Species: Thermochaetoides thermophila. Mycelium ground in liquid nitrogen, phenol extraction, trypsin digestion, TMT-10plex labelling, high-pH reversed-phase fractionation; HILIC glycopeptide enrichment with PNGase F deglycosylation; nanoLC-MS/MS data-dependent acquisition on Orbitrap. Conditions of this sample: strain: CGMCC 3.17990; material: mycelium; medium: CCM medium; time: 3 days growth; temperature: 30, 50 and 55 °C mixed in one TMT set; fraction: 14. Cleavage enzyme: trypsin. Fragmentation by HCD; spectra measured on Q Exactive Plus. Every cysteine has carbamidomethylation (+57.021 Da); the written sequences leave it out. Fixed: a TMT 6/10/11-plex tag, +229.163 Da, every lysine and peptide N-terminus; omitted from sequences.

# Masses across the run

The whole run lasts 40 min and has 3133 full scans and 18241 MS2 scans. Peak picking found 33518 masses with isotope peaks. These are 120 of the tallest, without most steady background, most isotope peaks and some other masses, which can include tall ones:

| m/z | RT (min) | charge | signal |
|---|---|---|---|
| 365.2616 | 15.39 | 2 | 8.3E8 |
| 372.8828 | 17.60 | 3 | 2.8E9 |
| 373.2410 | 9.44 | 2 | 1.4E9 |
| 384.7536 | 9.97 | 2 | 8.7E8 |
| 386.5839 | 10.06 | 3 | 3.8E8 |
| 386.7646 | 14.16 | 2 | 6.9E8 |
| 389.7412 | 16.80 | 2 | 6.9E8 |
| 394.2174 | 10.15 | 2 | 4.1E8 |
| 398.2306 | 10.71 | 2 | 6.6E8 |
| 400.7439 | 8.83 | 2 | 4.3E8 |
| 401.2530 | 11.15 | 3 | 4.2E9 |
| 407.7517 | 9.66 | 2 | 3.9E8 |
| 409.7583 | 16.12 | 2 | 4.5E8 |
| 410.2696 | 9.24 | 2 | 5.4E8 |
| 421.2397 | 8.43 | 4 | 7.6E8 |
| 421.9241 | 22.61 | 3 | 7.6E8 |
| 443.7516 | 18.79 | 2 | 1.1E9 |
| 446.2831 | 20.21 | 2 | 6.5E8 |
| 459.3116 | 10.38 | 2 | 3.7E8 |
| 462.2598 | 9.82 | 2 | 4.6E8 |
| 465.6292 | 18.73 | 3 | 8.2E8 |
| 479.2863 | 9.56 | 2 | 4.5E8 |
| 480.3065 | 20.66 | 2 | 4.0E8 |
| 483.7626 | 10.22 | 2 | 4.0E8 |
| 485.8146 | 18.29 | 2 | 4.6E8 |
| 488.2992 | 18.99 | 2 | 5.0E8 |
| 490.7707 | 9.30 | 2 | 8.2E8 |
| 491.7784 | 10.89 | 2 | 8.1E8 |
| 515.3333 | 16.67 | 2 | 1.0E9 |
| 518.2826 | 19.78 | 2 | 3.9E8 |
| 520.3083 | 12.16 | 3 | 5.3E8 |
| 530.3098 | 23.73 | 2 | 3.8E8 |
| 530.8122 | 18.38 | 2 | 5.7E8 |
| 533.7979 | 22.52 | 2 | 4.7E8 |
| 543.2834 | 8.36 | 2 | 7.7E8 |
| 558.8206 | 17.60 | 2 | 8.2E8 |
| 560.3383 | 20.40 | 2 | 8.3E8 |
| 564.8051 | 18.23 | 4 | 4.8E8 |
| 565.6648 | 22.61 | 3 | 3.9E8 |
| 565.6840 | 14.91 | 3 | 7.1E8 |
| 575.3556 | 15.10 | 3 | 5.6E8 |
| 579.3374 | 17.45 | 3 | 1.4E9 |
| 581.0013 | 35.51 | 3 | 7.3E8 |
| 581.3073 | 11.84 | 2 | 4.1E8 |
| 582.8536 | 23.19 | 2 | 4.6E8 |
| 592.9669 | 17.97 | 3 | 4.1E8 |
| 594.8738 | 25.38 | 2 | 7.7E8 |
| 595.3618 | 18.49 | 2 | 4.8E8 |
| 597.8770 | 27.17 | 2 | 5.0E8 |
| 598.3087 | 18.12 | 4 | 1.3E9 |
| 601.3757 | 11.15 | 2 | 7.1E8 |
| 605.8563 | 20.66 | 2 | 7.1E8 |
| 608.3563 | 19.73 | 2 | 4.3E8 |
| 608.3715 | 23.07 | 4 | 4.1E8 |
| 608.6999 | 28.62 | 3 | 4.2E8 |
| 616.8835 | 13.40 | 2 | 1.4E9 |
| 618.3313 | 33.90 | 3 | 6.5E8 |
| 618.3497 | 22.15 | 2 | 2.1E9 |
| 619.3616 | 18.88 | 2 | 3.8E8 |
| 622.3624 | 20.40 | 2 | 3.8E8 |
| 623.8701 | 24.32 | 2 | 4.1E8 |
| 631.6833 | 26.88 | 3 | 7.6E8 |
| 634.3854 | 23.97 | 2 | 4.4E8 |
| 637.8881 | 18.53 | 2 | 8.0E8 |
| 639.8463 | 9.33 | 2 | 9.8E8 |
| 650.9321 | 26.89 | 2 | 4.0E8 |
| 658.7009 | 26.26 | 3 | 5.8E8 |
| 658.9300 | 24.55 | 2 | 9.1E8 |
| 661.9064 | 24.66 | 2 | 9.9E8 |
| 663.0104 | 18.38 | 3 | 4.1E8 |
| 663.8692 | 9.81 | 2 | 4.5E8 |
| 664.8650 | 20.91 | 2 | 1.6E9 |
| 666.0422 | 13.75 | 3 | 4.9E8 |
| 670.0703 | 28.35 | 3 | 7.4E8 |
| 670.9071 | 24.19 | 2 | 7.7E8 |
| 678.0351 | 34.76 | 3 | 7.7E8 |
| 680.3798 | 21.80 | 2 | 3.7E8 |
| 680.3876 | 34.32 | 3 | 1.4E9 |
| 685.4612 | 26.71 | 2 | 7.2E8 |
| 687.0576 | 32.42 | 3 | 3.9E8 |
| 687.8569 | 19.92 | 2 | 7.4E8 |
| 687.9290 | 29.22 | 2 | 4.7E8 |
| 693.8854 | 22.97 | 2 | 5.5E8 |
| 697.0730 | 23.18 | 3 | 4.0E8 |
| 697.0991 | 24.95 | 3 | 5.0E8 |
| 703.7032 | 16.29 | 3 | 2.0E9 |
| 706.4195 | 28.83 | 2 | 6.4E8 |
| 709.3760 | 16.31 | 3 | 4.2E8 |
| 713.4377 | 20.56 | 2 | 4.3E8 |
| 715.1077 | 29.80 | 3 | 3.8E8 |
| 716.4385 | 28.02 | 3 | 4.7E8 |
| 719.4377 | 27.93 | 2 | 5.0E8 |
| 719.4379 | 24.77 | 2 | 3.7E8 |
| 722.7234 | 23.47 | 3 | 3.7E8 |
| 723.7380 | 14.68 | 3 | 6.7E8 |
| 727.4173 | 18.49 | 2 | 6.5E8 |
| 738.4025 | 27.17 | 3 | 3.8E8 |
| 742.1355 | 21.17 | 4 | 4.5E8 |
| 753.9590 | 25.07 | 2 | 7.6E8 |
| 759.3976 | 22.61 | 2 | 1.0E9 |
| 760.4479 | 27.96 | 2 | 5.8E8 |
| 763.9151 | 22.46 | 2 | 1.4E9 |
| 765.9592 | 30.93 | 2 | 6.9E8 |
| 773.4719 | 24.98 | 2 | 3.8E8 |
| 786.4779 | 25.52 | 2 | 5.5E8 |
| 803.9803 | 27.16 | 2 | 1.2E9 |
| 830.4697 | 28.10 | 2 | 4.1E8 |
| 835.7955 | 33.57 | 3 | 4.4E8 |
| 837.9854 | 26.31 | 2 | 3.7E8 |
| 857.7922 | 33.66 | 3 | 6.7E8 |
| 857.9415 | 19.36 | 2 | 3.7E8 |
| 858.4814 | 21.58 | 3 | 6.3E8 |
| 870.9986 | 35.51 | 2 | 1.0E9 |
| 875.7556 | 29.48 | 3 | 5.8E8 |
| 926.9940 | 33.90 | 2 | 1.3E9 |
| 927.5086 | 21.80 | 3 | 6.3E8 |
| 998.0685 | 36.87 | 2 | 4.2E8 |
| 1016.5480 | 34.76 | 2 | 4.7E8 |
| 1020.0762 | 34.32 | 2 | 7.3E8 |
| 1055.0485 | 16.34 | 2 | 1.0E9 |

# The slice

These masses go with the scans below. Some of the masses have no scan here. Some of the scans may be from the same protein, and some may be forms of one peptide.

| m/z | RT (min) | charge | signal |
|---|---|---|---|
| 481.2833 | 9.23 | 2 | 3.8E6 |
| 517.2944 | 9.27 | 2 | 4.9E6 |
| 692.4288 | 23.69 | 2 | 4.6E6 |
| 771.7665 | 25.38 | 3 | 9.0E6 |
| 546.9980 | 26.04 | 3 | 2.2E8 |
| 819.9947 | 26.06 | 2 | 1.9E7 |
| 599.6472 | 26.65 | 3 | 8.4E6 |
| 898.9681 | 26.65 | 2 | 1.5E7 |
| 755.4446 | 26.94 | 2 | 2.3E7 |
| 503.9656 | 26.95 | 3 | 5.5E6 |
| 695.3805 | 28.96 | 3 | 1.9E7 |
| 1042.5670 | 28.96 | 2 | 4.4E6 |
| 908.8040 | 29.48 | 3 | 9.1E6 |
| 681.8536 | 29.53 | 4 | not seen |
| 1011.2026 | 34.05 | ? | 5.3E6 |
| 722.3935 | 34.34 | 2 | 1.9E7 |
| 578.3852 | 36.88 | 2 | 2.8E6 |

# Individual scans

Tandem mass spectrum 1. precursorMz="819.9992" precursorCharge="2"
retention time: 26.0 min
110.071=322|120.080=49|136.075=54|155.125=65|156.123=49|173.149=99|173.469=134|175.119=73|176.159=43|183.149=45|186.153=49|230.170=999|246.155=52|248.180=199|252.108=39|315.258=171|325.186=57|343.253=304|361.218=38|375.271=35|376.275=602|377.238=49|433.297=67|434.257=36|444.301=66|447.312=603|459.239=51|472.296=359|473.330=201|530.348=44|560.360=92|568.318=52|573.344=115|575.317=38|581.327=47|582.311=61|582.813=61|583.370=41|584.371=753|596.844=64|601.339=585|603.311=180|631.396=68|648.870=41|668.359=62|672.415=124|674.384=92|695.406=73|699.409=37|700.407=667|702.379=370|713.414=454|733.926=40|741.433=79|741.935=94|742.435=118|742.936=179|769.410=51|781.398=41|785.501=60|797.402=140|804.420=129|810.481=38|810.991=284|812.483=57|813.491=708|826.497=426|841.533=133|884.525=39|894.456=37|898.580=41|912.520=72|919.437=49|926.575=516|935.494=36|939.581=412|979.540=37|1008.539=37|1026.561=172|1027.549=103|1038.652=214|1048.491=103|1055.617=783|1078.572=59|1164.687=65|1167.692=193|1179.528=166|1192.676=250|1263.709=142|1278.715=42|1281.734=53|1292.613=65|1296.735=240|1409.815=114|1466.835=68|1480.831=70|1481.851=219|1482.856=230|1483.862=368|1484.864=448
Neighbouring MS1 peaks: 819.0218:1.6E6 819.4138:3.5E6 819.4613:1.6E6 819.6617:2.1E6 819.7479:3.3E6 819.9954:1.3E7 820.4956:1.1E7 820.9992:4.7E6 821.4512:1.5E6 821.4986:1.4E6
Putative peptide: LEEVLLEHAK (0.90)
Source protein: Putative farnesyl pyrophosphate protein (CTHT_0028580, G0S7R8, Chaetomium thermophilum)
Assignments: 376.275 (y1 +K), 447.312 (y2 +A), 584.371 (y3 +H), 713.414 (y4 +E), 826.497 (y5 +L), 939.581 (y6 +L), 1038.652 (y7 +V), 1167.692 (y8 +E), 1296.735 (y9 +E), 648.870 (y9++), 343.253 (b1 +L), 472.296 (b2 +E), 601.339 (b3 +E), 700.407 (b4 +V), 813.491 (b5 +L), 926.575 (b6 +L), 1055.617 (b7 +E), 1192.676 (b8 +H), 596.844 (b8++), 1263.709 (b9 +A), 695.406 (y4-H2O), 1278.715 (y9-H2O), 315.258 (a1), 444.301 (a2), 573.344 (a3), 672.415 (a4), 785.501 (a5), 898.580 (a6), 1164.687 (a8), 810.991 (p-H2O++), 110.071 (imm H), 230.170 (intact tag)

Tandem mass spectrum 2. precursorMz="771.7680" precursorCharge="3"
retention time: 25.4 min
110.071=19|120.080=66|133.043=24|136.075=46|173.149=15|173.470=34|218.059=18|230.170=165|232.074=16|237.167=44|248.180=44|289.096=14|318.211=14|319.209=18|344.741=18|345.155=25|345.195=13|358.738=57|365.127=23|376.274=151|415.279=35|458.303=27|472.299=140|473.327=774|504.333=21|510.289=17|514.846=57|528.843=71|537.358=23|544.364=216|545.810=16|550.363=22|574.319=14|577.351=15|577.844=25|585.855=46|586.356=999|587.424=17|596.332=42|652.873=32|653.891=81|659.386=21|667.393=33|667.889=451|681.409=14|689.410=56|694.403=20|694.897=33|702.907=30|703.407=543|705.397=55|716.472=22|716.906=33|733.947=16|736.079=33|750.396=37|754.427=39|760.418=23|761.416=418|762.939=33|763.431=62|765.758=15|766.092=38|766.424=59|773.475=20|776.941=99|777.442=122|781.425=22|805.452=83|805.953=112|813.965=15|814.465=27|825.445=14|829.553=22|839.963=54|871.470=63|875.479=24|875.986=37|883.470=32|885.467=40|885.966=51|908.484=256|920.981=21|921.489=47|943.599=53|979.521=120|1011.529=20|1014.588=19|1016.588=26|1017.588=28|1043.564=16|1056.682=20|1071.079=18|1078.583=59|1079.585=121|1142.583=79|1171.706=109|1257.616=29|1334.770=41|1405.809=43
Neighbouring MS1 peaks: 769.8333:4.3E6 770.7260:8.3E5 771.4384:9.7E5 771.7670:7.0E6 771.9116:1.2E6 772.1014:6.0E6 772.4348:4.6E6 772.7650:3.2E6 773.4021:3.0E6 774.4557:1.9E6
Putative peptide: KELNLDYAFGCAPK (0.99)
Source protein: Ser/thr protein phosphatase family-like protein (CTHT_0008110, G0RZY9, Chaetomium thermophilum)
Assignments: 376.274 (y1 +K), 473.327 (y2 +P), 237.167 (y2++), 544.364 (y3 +A), 761.416 (y5 +GC), 908.484 (y6 +F), 979.521 (y7 +A), 1142.583 (y8 +Y), 1257.616 (y9 +D), 587.424 (b1 +K), 716.472 (b2 +E), 358.738 (b2++), 829.553 (b3 +L), 415.279 (b3++), 943.599 (b4 +N), 472.299 (b4++), 1056.682 (b5 +L), 528.843 (b5++), 1171.706 (b6 +D), 586.356 (b6++), 1334.770 (b7 +Y), 667.889 (b7++), 1405.809 (b8 +A), 703.407 (b8++), 776.941 (b9++ +F), 805.452 (b10++ +G), 885.467 (b11++ +C), 920.981 (b12++ +A), 577.351 (b6-H2O++), 577.844 (b6-NH3++), 694.403 (b8-H2O++), 694.897 (b8-NH3++), 765.758 (p-H2O+++), 766.092 (p-NH3+++), 218.059 (int GC), 232.074 (int CA), 289.096 (int GCA), 365.127 (int FGC), 120.080 (imm F), 133.043 (imm C(cam)), 136.075 (imm Y), 230.170 (intact tag), 766.424 (p-NH3+++ M+1), 777.442 (b9++ M+1), 805.953 (b10++ M+1), 885.966 (b11++ M+1)
Probable co-eluting peptide: DKMWATLQESYQK (3+, m/z 772.43): 504.333 (y2), 667.393 (y3), 754.427 (y4), 883.470 (y5), 1011.529 (y6)

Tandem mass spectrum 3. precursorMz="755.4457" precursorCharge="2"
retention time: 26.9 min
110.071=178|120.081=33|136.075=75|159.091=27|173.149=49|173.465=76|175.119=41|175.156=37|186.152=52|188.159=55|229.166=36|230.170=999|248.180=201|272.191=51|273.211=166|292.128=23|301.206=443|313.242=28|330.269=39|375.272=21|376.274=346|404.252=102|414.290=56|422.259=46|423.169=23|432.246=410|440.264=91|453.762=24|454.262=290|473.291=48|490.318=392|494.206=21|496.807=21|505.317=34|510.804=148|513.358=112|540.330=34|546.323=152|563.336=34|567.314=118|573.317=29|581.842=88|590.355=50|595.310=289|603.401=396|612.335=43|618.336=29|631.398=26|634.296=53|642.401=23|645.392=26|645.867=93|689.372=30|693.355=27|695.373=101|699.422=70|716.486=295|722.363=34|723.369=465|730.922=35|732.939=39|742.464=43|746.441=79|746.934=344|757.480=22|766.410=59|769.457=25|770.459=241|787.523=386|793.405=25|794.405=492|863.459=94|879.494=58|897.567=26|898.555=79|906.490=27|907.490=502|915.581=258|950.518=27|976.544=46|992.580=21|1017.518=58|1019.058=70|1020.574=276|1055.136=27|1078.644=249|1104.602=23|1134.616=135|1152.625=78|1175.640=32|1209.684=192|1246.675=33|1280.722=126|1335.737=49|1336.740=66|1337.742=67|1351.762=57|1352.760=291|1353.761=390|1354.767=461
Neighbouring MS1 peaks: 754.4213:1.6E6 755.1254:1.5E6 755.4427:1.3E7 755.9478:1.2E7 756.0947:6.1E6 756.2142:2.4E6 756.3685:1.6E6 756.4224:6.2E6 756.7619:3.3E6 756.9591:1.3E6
Putative peptide: AMYQALLNK (0.99)
Source protein: Gamma-butyrobetaine hydroxylase-like protein (CTHT_0019990, G0S378, Chaetomium thermophilum)
Assignments: 376.274 (y1 +K), 490.318 (y2 +N), 603.401 (y3 +L), 716.486 (y4 +L), 787.523 (y5 +A), 915.581 (y6 +Q), 1078.644 (y7 +Y), 1209.684 (y8 +M), 301.206 (b1 +A), 432.246 (b2 +M), 595.310 (b3 +Y), 723.369 (b4 +Q), 794.405 (b5 +A), 907.490 (b6 +L), 1020.574 (b7 +L), 1134.616 (b8 +N), 473.291 (y2-NH3), 898.555 (y6-NH3), 273.211 (a1), 404.252 (a2), 567.314 (a3), 695.373 (a4), 766.410 (a5), 879.494 (a6), 992.580 (a7), 746.441 (p-H2O++), 746.934 (p-NH3++), 292.128 (int YQ), 423.169 (int MYQ), 494.206 (int MYQA), 136.075 (imm Y), 230.170 (intact tag)

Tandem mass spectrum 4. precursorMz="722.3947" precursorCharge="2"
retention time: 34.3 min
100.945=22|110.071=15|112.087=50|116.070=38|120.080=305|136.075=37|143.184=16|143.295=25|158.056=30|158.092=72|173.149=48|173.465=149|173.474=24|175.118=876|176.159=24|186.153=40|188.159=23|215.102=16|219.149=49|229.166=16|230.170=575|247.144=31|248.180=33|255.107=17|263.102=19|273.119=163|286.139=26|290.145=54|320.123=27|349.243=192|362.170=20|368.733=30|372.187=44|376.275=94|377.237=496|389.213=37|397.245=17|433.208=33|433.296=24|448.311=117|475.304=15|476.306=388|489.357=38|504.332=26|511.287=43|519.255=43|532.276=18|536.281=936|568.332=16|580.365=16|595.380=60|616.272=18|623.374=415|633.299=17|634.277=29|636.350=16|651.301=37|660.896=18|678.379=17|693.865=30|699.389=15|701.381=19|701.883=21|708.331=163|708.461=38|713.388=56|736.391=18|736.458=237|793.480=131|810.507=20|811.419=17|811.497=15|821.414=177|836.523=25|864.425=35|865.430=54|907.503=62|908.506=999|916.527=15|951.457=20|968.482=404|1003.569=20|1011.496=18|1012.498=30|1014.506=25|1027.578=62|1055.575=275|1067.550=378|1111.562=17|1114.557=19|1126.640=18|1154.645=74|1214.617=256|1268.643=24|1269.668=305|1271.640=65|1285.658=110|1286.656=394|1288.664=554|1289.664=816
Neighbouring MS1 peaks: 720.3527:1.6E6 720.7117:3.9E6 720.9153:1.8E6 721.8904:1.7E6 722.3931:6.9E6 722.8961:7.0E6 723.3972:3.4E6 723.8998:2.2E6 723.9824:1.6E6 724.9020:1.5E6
Putative peptide: FVFLGDFVDR (0.99)
Source protein: Serine/threonine-protein phosphatase (CTHT_0002040, G0RZ82, Chaetomium thermophilum)
Assignments: 175.118 (y1 +R), 290.145 (y2 +D), 389.213 (y3 +V), 536.281 (y4 +F), 708.331 (y6 +GD), 821.414 (y7 +L), 968.482 (y8 +F), 1067.550 (y9 +V), 377.237 (b1 +F), 476.306 (b2 +V), 623.374 (b3 +F), 736.458 (b4 +L), 793.480 (b5 +G), 908.506 (b6 +D), 1055.575 (b7 +F), 1154.645 (b8 +V), 1269.668 (b9 +D), 158.092 (y1-NH3), 273.119 (y2-NH3), 372.187 (y3-NH3), 519.255 (y4-NH3), 633.299 (y5-H2O), 634.277 (y5-NH3), 951.457 (y8-NH3), 349.243 (a1), 448.311 (a2), 595.380 (a3), 708.461 (a4), 1027.578 (a7), 1126.640 (a8), 713.388 (p-H2O++), 215.102 (int VD), 219.149 (int VF-CO), 247.144 (int VF), 263.102 (int DF), 286.139 (int LGD), 320.123 (int GDF), 362.170 (int DFV), 433.208 (int FLGD), 112.087 (imm R-NH3), 120.080 (imm F), 230.170 (intact tag)

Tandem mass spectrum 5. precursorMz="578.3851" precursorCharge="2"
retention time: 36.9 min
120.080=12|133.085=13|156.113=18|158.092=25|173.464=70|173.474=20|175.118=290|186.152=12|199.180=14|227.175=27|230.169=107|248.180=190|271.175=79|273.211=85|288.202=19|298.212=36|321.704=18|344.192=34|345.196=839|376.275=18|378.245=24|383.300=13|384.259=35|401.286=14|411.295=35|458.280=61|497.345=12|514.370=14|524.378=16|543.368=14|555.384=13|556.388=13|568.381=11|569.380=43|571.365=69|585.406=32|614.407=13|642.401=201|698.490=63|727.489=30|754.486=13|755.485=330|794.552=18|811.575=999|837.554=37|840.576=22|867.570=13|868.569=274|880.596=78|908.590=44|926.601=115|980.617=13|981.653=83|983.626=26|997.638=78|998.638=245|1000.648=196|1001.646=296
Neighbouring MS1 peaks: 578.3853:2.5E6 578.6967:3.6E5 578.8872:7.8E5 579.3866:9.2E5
Putative peptide: RRNVIIR (0.50); else something else (0.50)
Source protein: GPI-anchored cell surface glycoprotein (CTHT_0026630, G0S6L4, Chaetomium thermophilum), if the peptide is right
Assignments: 175.118 (y1 +R), 288.202 (y2 +I), 401.286 (y3 +I), 614.407 (y5 +NV), 755.485 (b4), 378.245 (b4++), 868.569 (b5 +I), 981.653 (b6 +I), 158.092 (y1-NH3), 271.175 (y2-NH3), 384.259 (y3-NH3), 514.370 (a2), 727.489 (a4), 840.576 (a5), 569.380 (p-H2O++), 230.169 (intact tag)

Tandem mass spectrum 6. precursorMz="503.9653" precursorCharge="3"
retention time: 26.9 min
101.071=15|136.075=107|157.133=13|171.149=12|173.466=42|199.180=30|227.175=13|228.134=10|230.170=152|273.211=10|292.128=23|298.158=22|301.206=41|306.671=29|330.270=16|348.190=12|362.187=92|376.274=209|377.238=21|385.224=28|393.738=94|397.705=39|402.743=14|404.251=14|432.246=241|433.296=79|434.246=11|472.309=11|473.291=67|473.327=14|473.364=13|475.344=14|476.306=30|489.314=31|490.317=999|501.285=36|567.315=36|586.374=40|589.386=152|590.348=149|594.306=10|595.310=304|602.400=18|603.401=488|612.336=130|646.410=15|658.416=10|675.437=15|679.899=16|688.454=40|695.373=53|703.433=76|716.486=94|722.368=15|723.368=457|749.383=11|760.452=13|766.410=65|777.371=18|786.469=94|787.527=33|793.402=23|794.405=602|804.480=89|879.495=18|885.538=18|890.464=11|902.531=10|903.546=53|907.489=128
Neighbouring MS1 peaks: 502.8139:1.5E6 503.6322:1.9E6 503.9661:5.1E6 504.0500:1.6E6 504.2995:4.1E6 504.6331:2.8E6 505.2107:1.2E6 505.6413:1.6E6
Same neutral mass as scan 3, at another charge and at about the same time. The peaks in common include that scan's b4, b5, b6, y1, y2, y3, y4 and y5.
Putative peptide: AMYQALLNK (0.99)
Source protein: Gamma-butyrobetaine hydroxylase-like protein (CTHT_0019990, G0S378, Chaetomium thermophilum)
Assignments: 376.274 (y1 +K), 490.317 (y2 +N), 603.401 (y3 +L), 716.486 (y4 +L), 787.527 (y5 +A), 301.206 (b1 +A), 432.246 (b2 +M), 595.310 (b3 +Y), 723.368 (b4 +Q), 794.405 (b5 +A), 907.489 (b6 +L), 472.309 (y2-H2O), 473.291 (y2-NH3), 586.374 (y3-NH3), 777.371 (b5-NH3), 890.464 (b6-NH3), 273.211 (a1), 404.251 (a2), 567.315 (a3), 695.373 (a4), 766.410 (a5), 879.495 (a6), 199.180 (int LL-CO), 227.175 (int LL), 228.134 (int LN), 292.128 (int YQ), 101.071 (imm Q), 136.075 (imm Y), 230.170 (intact tag)

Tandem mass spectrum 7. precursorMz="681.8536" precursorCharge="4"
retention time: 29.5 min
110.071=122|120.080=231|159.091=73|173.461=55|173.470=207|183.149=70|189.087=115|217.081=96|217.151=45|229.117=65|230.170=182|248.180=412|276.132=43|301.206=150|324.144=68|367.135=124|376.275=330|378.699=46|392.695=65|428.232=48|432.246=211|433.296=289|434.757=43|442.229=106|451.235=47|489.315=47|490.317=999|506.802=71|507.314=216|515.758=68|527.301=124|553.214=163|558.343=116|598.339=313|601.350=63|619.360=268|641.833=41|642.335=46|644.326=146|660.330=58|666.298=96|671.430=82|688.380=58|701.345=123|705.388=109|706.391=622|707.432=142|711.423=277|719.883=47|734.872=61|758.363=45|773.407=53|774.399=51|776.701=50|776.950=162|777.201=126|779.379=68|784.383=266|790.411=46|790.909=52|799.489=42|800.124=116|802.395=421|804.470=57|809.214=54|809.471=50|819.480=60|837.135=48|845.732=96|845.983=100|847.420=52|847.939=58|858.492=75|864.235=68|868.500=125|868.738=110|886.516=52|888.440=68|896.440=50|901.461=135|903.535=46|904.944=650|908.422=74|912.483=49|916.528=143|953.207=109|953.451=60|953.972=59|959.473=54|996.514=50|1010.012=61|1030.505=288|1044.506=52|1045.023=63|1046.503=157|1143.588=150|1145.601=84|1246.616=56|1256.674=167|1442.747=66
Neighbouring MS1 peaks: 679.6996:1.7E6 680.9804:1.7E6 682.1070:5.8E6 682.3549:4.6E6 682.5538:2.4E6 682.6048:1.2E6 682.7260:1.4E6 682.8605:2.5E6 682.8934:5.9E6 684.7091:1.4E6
Putative peptide: AMPDGTVEIIWHNDPLSEGGK (0.99)
Source protein: Gamma-butyrobetaine hydroxylase-like protein (CTHT_0019990, G0S378, Chaetomium thermophilum)
Assignments: 376.275 (y1 +K), 433.296 (y2 +G), 217.151 (y2++), 490.317 (y3 +G), 619.360 (y4 +E), 706.391 (y5 +S), 819.480 (y6 +L), 916.528 (y7 +P), 1145.601 (y9 +ND), 641.833 (y10++ +H), 734.872 (y11++ +W), 912.483 (y14++ +EII), 301.206 (b1 +A), 432.246 (b2 +M), 644.326 (b4 +PD), 701.345 (b5 +G), 802.395 (b6 +T), 901.461 (b7 +V), 1030.505 (b8 +E), 1143.588 (b9 +I), 1256.674 (b10 +I), 1442.747 (b11 +W), 790.411 (b12++ +H), 904.944 (b14++ +ND), 1010.012 (b16++ +PL), 601.350 (y4-H2O), 688.380 (y5-H2O), 784.383 (b6-H2O), 1045.023 (b17-NH3++), 774.399 (a6), 189.087 (int SE-CO), 217.081 (int SE), 229.117 (int VE), 324.144 (int WH), 367.135 (int HND), 553.214 (int WHND), 110.071 (imm H), 159.091 (imm W), 230.170 (intact tag), 642.335 (y10++ M+1), 790.909 (b12++ M+1)

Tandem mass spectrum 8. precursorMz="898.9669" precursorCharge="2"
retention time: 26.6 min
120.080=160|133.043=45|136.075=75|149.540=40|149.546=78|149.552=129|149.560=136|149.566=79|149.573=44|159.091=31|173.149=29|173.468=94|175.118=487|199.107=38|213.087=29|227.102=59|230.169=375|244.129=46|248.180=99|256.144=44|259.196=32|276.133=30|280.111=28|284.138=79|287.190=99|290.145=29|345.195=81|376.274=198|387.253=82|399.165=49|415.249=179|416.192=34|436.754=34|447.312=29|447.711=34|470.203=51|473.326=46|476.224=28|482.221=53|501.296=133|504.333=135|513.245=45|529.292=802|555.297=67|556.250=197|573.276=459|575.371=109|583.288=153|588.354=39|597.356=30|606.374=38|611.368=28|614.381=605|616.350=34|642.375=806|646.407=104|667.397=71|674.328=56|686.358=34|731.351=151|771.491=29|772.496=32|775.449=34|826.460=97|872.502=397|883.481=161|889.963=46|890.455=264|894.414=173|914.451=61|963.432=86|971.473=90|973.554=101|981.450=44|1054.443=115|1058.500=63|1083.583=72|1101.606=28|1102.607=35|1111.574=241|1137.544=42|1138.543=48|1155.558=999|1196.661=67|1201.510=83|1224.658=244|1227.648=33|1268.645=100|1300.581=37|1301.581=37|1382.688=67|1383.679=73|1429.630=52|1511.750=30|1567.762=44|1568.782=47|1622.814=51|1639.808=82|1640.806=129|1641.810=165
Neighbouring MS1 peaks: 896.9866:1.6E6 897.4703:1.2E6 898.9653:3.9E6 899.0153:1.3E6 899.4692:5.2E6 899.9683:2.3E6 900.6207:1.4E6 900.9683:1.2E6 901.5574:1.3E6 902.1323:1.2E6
Putative peptide: GQNIPSGPMIPWDR (0.99)
Source protein: Gamma-butyrobetaine hydroxylase-like protein (CTHT_0019990, G0S378, Chaetomium thermophilum)
Assignments: 175.118 (y1 +R), 290.145 (y2 +D), 476.224 (y3 +W), 573.276 (y4 +P), 686.358 (y5 +I), 914.451 (y7 +PM), 971.473 (y8 +G), 1058.500 (y9 +S), 1155.558 (y10 +P), 1268.645 (y11 +I), 1382.688 (y12 +N), 287.190 (b1 +G), 415.249 (b2 +Q), 529.292 (b3 +N), 642.375 (b4 +I), 826.460 (b6 +PS), 883.481 (b7 +G), 1111.574 (b9 +PM), 1224.658 (b10 +I), 1622.814 (b13 +PWD), 556.250 (y4-NH3), 1137.544 (y10-H2O), 259.196 (a1), 387.253 (a2), 501.296 (a3), 614.381 (a4), 1083.583 (a9), 1196.661 (a10), 889.963 (p-H2O++), 890.455 (p-NH3++), 256.144 (int PW-CO), 284.138 (int PW), 399.165 (int PWD), 470.203 (int PSGPM), 583.288 (int PSGPMI), 159.091 (imm W), 230.169 (intact tag), 1138.543 (y10-H2O M+1), 1383.679 (y12 M+1)

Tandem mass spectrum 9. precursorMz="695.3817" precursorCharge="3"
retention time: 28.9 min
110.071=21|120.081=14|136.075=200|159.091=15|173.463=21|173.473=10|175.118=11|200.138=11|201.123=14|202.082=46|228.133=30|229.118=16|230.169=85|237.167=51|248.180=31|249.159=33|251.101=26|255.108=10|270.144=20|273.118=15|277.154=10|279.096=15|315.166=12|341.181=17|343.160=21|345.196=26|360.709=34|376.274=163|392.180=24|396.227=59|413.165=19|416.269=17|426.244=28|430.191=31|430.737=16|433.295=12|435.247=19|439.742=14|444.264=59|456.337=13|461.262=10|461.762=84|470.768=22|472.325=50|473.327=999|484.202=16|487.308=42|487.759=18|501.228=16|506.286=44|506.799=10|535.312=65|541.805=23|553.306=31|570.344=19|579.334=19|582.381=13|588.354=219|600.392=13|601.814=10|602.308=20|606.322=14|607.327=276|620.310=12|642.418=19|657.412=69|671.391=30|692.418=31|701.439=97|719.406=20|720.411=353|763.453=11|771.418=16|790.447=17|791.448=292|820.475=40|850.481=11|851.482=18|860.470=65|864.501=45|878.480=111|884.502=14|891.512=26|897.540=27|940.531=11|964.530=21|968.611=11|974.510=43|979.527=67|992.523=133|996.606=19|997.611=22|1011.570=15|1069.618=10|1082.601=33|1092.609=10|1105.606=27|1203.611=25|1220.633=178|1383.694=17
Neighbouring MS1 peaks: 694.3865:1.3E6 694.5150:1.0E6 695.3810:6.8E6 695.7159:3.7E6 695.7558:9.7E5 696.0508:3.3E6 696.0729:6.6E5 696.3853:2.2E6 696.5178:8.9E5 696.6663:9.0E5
Putative peptide: DVYIASNLDYIDPK (0.99)
Source protein: Ser/thr protein phosphatase family-like protein (CTHT_0008110, G0RZY9, Chaetomium thermophilum)
Assignments: 376.274 (y1 +K), 473.327 (y2 +P), 237.167 (y2++), 588.354 (y3 +D), 701.439 (y4 +I), 864.501 (y5 +Y), 979.527 (y6 +D), 1092.609 (y7 +L), 345.196 (b1 +D), 444.264 (b2 +V), 607.327 (b3 +Y), 720.411 (b4 +I), 791.448 (b5 +A), 878.480 (b6 +S), 992.523 (b7 +N), 1105.606 (b8 +L), 1220.633 (b9 +D), 1383.694 (b10 +Y), 570.344 (y3-H2O), 860.470 (b6-H2O), 974.510 (b7-H2O), 1203.611 (b9-NH3), 416.269 (a2), 579.334 (a3), 692.418 (a4), 763.453 (a5), 850.481 (a6), 964.530 (a7), 200.138 (int NL-CO), 201.123 (int LD-CO), 202.082 (int SN), 228.133 (int NL), 229.118 (int LD), 249.159 (int YI-CO), 251.101 (int DY-CO), 255.108 (int ASN-H2O), 273.118 (int ASN), 277.154 (int YI), 279.096 (int DY), 315.166 (int SNL), 343.160 (int NLD), 392.180 (int LDY), 430.191 (int SNLD), 136.075 (imm Y), 230.169 (intact tag)

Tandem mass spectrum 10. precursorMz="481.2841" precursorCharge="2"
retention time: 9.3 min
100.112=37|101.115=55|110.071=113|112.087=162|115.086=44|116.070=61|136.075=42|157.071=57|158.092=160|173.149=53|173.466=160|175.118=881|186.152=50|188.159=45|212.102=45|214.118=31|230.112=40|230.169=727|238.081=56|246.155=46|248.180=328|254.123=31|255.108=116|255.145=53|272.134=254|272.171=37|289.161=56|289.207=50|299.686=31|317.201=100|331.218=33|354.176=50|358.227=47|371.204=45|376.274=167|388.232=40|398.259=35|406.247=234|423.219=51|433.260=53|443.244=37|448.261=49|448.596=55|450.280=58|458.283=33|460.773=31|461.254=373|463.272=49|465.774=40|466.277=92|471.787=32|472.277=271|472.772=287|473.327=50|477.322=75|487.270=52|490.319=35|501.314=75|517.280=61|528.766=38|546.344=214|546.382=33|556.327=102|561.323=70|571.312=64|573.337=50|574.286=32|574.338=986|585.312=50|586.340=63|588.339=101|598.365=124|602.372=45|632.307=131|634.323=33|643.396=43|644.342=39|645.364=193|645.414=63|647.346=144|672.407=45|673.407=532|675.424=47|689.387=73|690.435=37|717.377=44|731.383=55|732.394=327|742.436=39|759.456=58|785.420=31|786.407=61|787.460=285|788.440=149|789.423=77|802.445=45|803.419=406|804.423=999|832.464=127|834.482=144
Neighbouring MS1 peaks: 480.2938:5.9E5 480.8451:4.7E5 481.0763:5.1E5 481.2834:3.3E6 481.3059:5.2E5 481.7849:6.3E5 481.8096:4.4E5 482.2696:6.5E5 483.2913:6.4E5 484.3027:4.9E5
Putative peptide: SGSLVNR (0.99)
Source protein: GPI-anchored cell surface glycoprotein (CTHT_0026630, G0S6L4, Chaetomium thermophilum)
Assignments: 175.118 (y1 +R), 289.161 (y2 +N), 388.232 (y3 +V), 501.314 (y4 +L), 588.339 (y5 +S), 645.364 (y6 +G), 317.201 (b1 +S), 461.254 (b3 +GS), 574.338 (b4 +L), 673.407 (b5 +V), 158.092 (y1-NH3), 272.134 (y2-NH3), 371.204 (y3-NH3), 443.244 (b3-H2O), 556.327 (b4-H2O), 289.207 (a1), 433.260 (a3), 546.344 (a4), 645.414 (a5), 472.277 (p-H2O++), 472.772 (p-NH3++), 112.087 (imm R-NH3), 230.169 (intact tag)

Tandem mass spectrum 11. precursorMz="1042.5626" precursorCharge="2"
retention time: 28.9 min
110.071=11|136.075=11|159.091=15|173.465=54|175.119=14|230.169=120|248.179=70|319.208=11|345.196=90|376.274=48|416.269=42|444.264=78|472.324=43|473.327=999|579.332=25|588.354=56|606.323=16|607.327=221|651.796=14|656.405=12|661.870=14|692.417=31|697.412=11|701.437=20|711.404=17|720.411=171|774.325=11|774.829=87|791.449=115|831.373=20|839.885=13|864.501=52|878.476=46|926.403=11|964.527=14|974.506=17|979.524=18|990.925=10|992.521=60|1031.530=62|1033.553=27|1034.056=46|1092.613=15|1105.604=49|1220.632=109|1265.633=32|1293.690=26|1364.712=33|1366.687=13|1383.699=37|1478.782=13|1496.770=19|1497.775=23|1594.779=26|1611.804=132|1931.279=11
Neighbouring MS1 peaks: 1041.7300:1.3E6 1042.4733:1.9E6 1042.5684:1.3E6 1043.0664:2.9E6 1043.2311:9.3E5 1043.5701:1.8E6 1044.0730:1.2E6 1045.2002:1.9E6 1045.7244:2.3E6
Same neutral mass as scan 9, in a different charge state and at about the same time. The peaks in common include that scan's b10, y1, y2, y3, y4, y5, y6 and y7.
Putative peptide: DVYIASNLDYIDPK (0.99)
Source protein: Ser/thr protein phosphatase family-like protein (CTHT_0008110, G0RZY9, Chaetomium thermophilum)
Assignments: 376.274 (y1 +K), 473.327 (y2 +P), 588.354 (y3 +D), 701.437 (y4 +I), 864.501 (y5 +Y), 979.524 (y6 +D), 1092.613 (y7 +L), 1293.690 (y9 +SN), 1364.712 (y10 +A), 345.196 (b1 +D), 444.264 (b2 +V), 607.327 (b3 +Y), 720.411 (b4 +I), 791.449 (b5 +A), 878.476 (b6 +S), 992.521 (b7 +N), 1105.604 (b8 +L), 1220.632 (b9 +D), 1383.699 (b10 +Y), 1496.770 (b11 +I), 1611.804 (b12 +D), 974.506 (b7-H2O), 1594.779 (b12-NH3), 416.269 (a2), 579.332 (a3), 692.417 (a4), 964.527 (a7), 1033.553 (p-H2O++), 1034.056 (p-NH3++), 136.075 (imm Y), 230.169 (intact tag), 1497.775 (b11 M+1)

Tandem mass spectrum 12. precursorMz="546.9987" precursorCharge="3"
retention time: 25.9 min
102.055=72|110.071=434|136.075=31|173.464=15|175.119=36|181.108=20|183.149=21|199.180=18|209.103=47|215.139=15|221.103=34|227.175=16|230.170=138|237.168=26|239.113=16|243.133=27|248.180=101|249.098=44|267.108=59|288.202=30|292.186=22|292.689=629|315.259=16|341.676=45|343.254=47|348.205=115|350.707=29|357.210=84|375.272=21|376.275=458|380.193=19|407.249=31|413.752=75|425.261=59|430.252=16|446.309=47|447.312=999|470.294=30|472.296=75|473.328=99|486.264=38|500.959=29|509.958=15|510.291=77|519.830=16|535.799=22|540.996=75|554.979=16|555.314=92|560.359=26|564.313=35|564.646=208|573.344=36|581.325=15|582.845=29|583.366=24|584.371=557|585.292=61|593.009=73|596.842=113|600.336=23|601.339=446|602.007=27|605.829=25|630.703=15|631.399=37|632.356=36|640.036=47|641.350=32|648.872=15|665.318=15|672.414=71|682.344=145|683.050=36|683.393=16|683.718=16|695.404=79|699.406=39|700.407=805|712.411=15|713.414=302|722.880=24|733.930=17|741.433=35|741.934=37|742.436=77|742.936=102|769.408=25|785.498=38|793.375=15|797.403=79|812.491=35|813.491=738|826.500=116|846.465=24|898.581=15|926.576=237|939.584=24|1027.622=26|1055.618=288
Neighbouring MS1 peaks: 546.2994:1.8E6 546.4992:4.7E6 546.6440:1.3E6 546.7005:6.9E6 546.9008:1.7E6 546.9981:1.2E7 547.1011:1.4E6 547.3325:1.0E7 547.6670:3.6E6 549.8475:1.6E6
Same neutral mass as scan 1, at another charge and at about the same time. The peaks in common include that scan's b8++, y1, y2, y3, y4, y5, y6 and y9++.
Putative peptide: LEEVLLEHAK (0.99)
Source protein: Putative farnesyl pyrophosphate protein (CTHT_0028580, G0S7R8, Chaetomium thermophilum)
Assignments: 376.275 (y1 +K), 447.312 (y2 +A), 584.371 (y3 +H), 292.689 (y3++), 713.414 (y4 +E), 357.210 (y4++), 826.500 (y5 +L), 413.752 (y5++), 939.584 (y6 +L), 470.294 (y6++), 519.830 (y7++ +V), 648.872 (y9++ +EE), 343.254 (b1 +L), 472.296 (b2 +E), 601.339 (b3 +E), 700.407 (b4 +V), 813.491 (b5 +L), 926.576 (b6 +L), 1055.618 (b7 +E), 596.842 (b8++ +H), 632.356 (b9++ +A), 695.404 (y4-H2O), 348.205 (y4-H2O++), 315.259 (a1), 573.344 (a3), 672.414 (a4), 785.498 (a5), 898.581 (a6), 1027.622 (a7), 540.996 (p-H2O+++), 181.108 (int HA-CO), 199.180 (int LL-CO), 209.103 (int HA), 215.139 (int LE-CO), 227.175 (int LL), 239.113 (int EH-CO), 243.133 (int LE), 249.098 (int EH-H2O), 267.108 (int EH), 380.193 (int LEH), 102.055 (imm E), 110.071 (imm H), 230.170 (intact tag)

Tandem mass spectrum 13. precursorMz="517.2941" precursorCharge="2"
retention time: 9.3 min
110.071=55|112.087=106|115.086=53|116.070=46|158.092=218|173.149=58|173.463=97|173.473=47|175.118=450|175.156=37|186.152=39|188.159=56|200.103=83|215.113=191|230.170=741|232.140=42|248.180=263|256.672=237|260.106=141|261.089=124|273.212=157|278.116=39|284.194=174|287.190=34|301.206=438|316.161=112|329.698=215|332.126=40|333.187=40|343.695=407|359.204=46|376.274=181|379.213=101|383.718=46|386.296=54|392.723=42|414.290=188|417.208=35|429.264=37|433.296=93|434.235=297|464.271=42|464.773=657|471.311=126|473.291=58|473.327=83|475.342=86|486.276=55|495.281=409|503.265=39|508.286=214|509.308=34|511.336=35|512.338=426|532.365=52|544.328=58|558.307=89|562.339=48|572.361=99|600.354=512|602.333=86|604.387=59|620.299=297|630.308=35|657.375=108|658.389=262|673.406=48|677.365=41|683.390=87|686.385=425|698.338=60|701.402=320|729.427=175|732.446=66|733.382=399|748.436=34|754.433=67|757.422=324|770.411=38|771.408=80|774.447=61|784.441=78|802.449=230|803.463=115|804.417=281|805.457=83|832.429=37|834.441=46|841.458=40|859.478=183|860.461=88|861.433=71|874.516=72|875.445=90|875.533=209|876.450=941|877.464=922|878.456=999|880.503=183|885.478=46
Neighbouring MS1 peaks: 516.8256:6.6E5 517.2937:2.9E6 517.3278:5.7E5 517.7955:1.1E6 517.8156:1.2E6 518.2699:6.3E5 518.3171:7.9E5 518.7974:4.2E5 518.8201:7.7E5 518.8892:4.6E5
Putative peptide: AIGETTGR (0.99)
Source protein: DNA ligase (CTHT_0069830, G0SHF4, Chaetomium thermophilum)
Assignments: 175.118 (y1 +R), 232.140 (y2 +G), 333.187 (y3 +T), 434.235 (y4 +T), 620.299 (y6 +GE), 733.382 (y7 +I), 301.206 (b1 +A), 414.290 (b2 +I), 471.311 (b3 +G), 600.354 (b4 +E), 701.402 (b5 +T), 802.449 (b6 +T), 158.092 (y1-NH3), 215.113 (y2-NH3), 316.161 (y3-NH3), 417.208 (y4-NH3), 683.390 (b5-H2O), 784.441 (b6-H2O), 841.458 (b7-H2O), 273.212 (a1), 386.296 (a2), 572.361 (a4), 673.406 (a5), 508.286 (p-H2O++), 112.087 (imm R-NH3), 230.170 (intact tag)

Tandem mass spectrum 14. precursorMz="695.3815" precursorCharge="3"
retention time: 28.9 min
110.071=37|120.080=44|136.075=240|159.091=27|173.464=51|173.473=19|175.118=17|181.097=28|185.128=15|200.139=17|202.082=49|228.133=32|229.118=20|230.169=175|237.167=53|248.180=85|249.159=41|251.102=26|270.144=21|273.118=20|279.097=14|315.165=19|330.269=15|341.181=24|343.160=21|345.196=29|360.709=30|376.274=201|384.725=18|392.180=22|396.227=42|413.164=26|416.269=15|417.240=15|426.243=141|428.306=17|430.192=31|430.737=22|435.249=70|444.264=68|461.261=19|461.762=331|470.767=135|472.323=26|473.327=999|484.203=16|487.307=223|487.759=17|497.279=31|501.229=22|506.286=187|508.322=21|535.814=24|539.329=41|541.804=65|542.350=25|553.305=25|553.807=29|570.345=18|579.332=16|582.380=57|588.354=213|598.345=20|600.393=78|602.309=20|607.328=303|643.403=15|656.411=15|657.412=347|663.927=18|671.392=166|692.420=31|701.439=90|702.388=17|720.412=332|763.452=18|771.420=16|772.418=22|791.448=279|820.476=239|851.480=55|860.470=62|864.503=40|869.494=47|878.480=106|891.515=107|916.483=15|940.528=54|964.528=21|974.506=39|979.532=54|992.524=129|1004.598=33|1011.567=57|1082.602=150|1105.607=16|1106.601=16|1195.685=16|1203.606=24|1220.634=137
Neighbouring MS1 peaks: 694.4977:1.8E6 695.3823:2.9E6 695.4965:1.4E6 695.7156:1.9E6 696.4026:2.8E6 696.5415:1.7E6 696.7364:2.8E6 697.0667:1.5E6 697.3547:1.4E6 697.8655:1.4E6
Same precursor as scan 9 and at about the same time. Shared peaks include that scan's b9, y1, y2, y2++, y3, y4, y5 and y6.
Putative peptide: DVYIASNLDYIDPK (0.99)
Source protein: Ser/thr protein phosphatase family-like protein (CTHT_0008110, G0RZY9, Chaetomium thermophilum)
Assignments: 376.274 (y1 +K), 473.327 (y2 +P), 237.167 (y2++), 588.354 (y3 +D), 701.439 (y4 +I), 864.503 (y5 +Y), 979.532 (y6 +D), 345.196 (b1 +D), 444.264 (b2 +V), 607.328 (b3 +Y), 720.412 (b4 +I), 791.448 (b5 +A), 878.480 (b6 +S), 992.524 (b7 +N), 1105.607 (b8 +L), 1220.634 (b9 +D), 570.345 (y3-H2O), 860.470 (b6-H2O), 974.506 (b7-H2O), 1203.606 (b9-NH3), 416.269 (a2), 579.332 (a3), 692.420 (a4), 763.452 (a5), 964.528 (a7), 185.128 (int IA), 200.139 (int NL-CO), 202.082 (int SN), 228.133 (int NL), 229.118 (int LD), 251.102 (int DY-CO), 273.118 (int ASN), 279.097 (int DY), 315.165 (int SNL), 343.160 (int NLD), 392.180 (int LDY), 430.192 (int SNLD), 136.075 (imm Y), 230.169 (intact tag), 1106.601 (b8 M+1)

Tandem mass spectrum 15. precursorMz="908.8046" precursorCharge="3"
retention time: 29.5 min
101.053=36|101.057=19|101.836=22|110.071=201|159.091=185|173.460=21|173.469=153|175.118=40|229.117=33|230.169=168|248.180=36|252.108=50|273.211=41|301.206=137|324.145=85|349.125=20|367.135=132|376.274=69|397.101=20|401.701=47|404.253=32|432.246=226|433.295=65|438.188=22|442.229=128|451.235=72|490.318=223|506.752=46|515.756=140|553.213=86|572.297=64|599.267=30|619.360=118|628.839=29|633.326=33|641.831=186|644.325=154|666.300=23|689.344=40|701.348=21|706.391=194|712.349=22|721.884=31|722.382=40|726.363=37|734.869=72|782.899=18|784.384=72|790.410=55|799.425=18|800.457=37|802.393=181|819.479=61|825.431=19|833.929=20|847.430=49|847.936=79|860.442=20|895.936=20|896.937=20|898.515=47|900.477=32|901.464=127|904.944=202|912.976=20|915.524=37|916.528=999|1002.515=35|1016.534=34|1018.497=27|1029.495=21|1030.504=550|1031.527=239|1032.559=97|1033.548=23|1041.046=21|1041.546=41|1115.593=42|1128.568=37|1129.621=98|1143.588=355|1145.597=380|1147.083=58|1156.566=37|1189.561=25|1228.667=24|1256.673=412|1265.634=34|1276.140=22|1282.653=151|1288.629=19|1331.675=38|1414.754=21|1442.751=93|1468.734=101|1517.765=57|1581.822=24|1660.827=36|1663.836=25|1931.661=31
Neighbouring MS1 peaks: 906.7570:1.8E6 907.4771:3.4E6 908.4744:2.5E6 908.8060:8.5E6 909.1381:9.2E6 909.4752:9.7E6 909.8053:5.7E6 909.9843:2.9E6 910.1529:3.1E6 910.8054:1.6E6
Same neutral mass as scan 7, at another charge and at about the same time. The peaks in common include that scan's y3, y4, y5, y6, y7, y9, y10++ and y11++.
Putative peptide: AMPDGTVEIIWHNDPLSEGGK (0.99)
Source protein: Gamma-butyrobetaine hydroxylase-like protein (CTHT_0019990, G0S378, Chaetomium thermophilum)
Assignments: 376.274 (y1 +K), 433.295 (y2 +G), 490.318 (y3 +G), 619.360 (y4 +E), 706.391 (y5 +S), 819.479 (y6 +L), 916.528 (y7 +P), 1145.597 (y9 +ND), 1282.653 (y10 +H), 641.831 (y10++), 1468.734 (y11 +W), 734.869 (y11++), 1581.822 (y12 +I), 1041.046 (y17++), 1147.083 (y19++ +PD), 301.206 (b1 +A), 432.246 (b2 +M), 644.325 (b4 +PD), 701.348 (b5 +G), 802.393 (b6 +T), 901.464 (b7 +V), 1030.504 (b8 +E), 1143.588 (b9 +I), 1256.673 (b10 +I), 1442.751 (b11 +W), 790.410 (b12++ +H), 847.430 (b13++ +N), 904.944 (b14++ +D), 898.515 (y7-H2O), 1128.568 (y9-NH3), 1265.634 (y10-NH3), 726.363 (y11-NH3++), 782.899 (y12-NH3++), 784.384 (b6-H2O), 895.936 (b14-H2O++), 273.211 (a1), 404.253 (a2), 1002.515 (a8), 1115.593 (a9), 1414.754 (a11), 229.117 (int VE), 252.108 (int HN), 324.145 (int WH), 367.135 (int HND), 438.188 (int WHN), 553.213 (int WHND), 599.267 (int PDGTVE), 110.071 (imm H), 159.091 (imm W), 230.169 (intact tag), 847.936 (b13++ M+1), 1041.546 (y17++ M+1)

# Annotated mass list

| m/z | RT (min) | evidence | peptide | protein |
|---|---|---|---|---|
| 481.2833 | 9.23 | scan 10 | SGSLVNR | GPI-anchored cell surface glycoprotein (G0S6L4) |
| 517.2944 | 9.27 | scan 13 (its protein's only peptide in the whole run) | AIGETTGR | DNA ligase (G0SHF4) (rests on one peptide) |
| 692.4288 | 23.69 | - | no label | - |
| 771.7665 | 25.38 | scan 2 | KELNLDYAFGCAPK | Ser/thr protein phosphatase family-like protein (G0RZY9) |
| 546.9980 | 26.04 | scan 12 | LEEVLLEHAK | Putative farnesyl pyrophosphate protein (G0S7R8) |
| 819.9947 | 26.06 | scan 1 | LEEVLLEHAK | Putative farnesyl pyrophosphate protein (G0S7R8) |
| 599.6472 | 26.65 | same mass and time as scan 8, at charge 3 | GQNIPSGPMIPWDR | Gamma-butyrobetaine hydroxylase-like protein (G0S378) |
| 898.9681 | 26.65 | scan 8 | GQNIPSGPMIPWDR | Gamma-butyrobetaine hydroxylase-like protein (G0S378) |
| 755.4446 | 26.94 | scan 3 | AMYQALLNK | Gamma-butyrobetaine hydroxylase-like protein (G0S378) |
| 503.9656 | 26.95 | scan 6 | AMYQALLNK | Gamma-butyrobetaine hydroxylase-like protein (G0S378) |
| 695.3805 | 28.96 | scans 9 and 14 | DVYIASNLDYIDPK | Ser/thr protein phosphatase family-like protein (G0RZY9) |
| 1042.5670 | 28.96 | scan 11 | DVYIASNLDYIDPK | Ser/thr protein phosphatase family-like protein (G0RZY9) |
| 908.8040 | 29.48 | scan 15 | AMPDGTVEIIWHNDPLSEGGK | Gamma-butyrobetaine hydroxylase-like protein (G0S378) |
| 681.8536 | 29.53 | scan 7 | AMPDGTVEIIWHNDPLSEGGK | Gamma-butyrobetaine hydroxylase-like protein (G0S378) |
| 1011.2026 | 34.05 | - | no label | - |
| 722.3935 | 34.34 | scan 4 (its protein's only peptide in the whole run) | FVFLGDFVDR | Serine/threonine-protein phosphatase (G0RZ82) (rests on one peptide) |
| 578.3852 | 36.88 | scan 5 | RRNVIIR (uncertain) | GPI-anchored cell surface glycoprotein (G0S6L4), if the peptide is right |

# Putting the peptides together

- Scans 2, 9, 11 and 14: 2 peptides of Ser/thr protein phosphatase family-like protein (CTHT_0008110, G0RZY9, Chaetomium thermophilum). These scans cover residues 154-167 and 360-373 of its 622 residues.
- Scans 3, 6, 7, 8 and 15: 3 peptides of Gamma-butyrobetaine hydroxylase-like protein (CTHT_0019990, G0S378, Chaetomium thermophilum). These scans cover residues 211-231 and 253-275 of its 617 residues.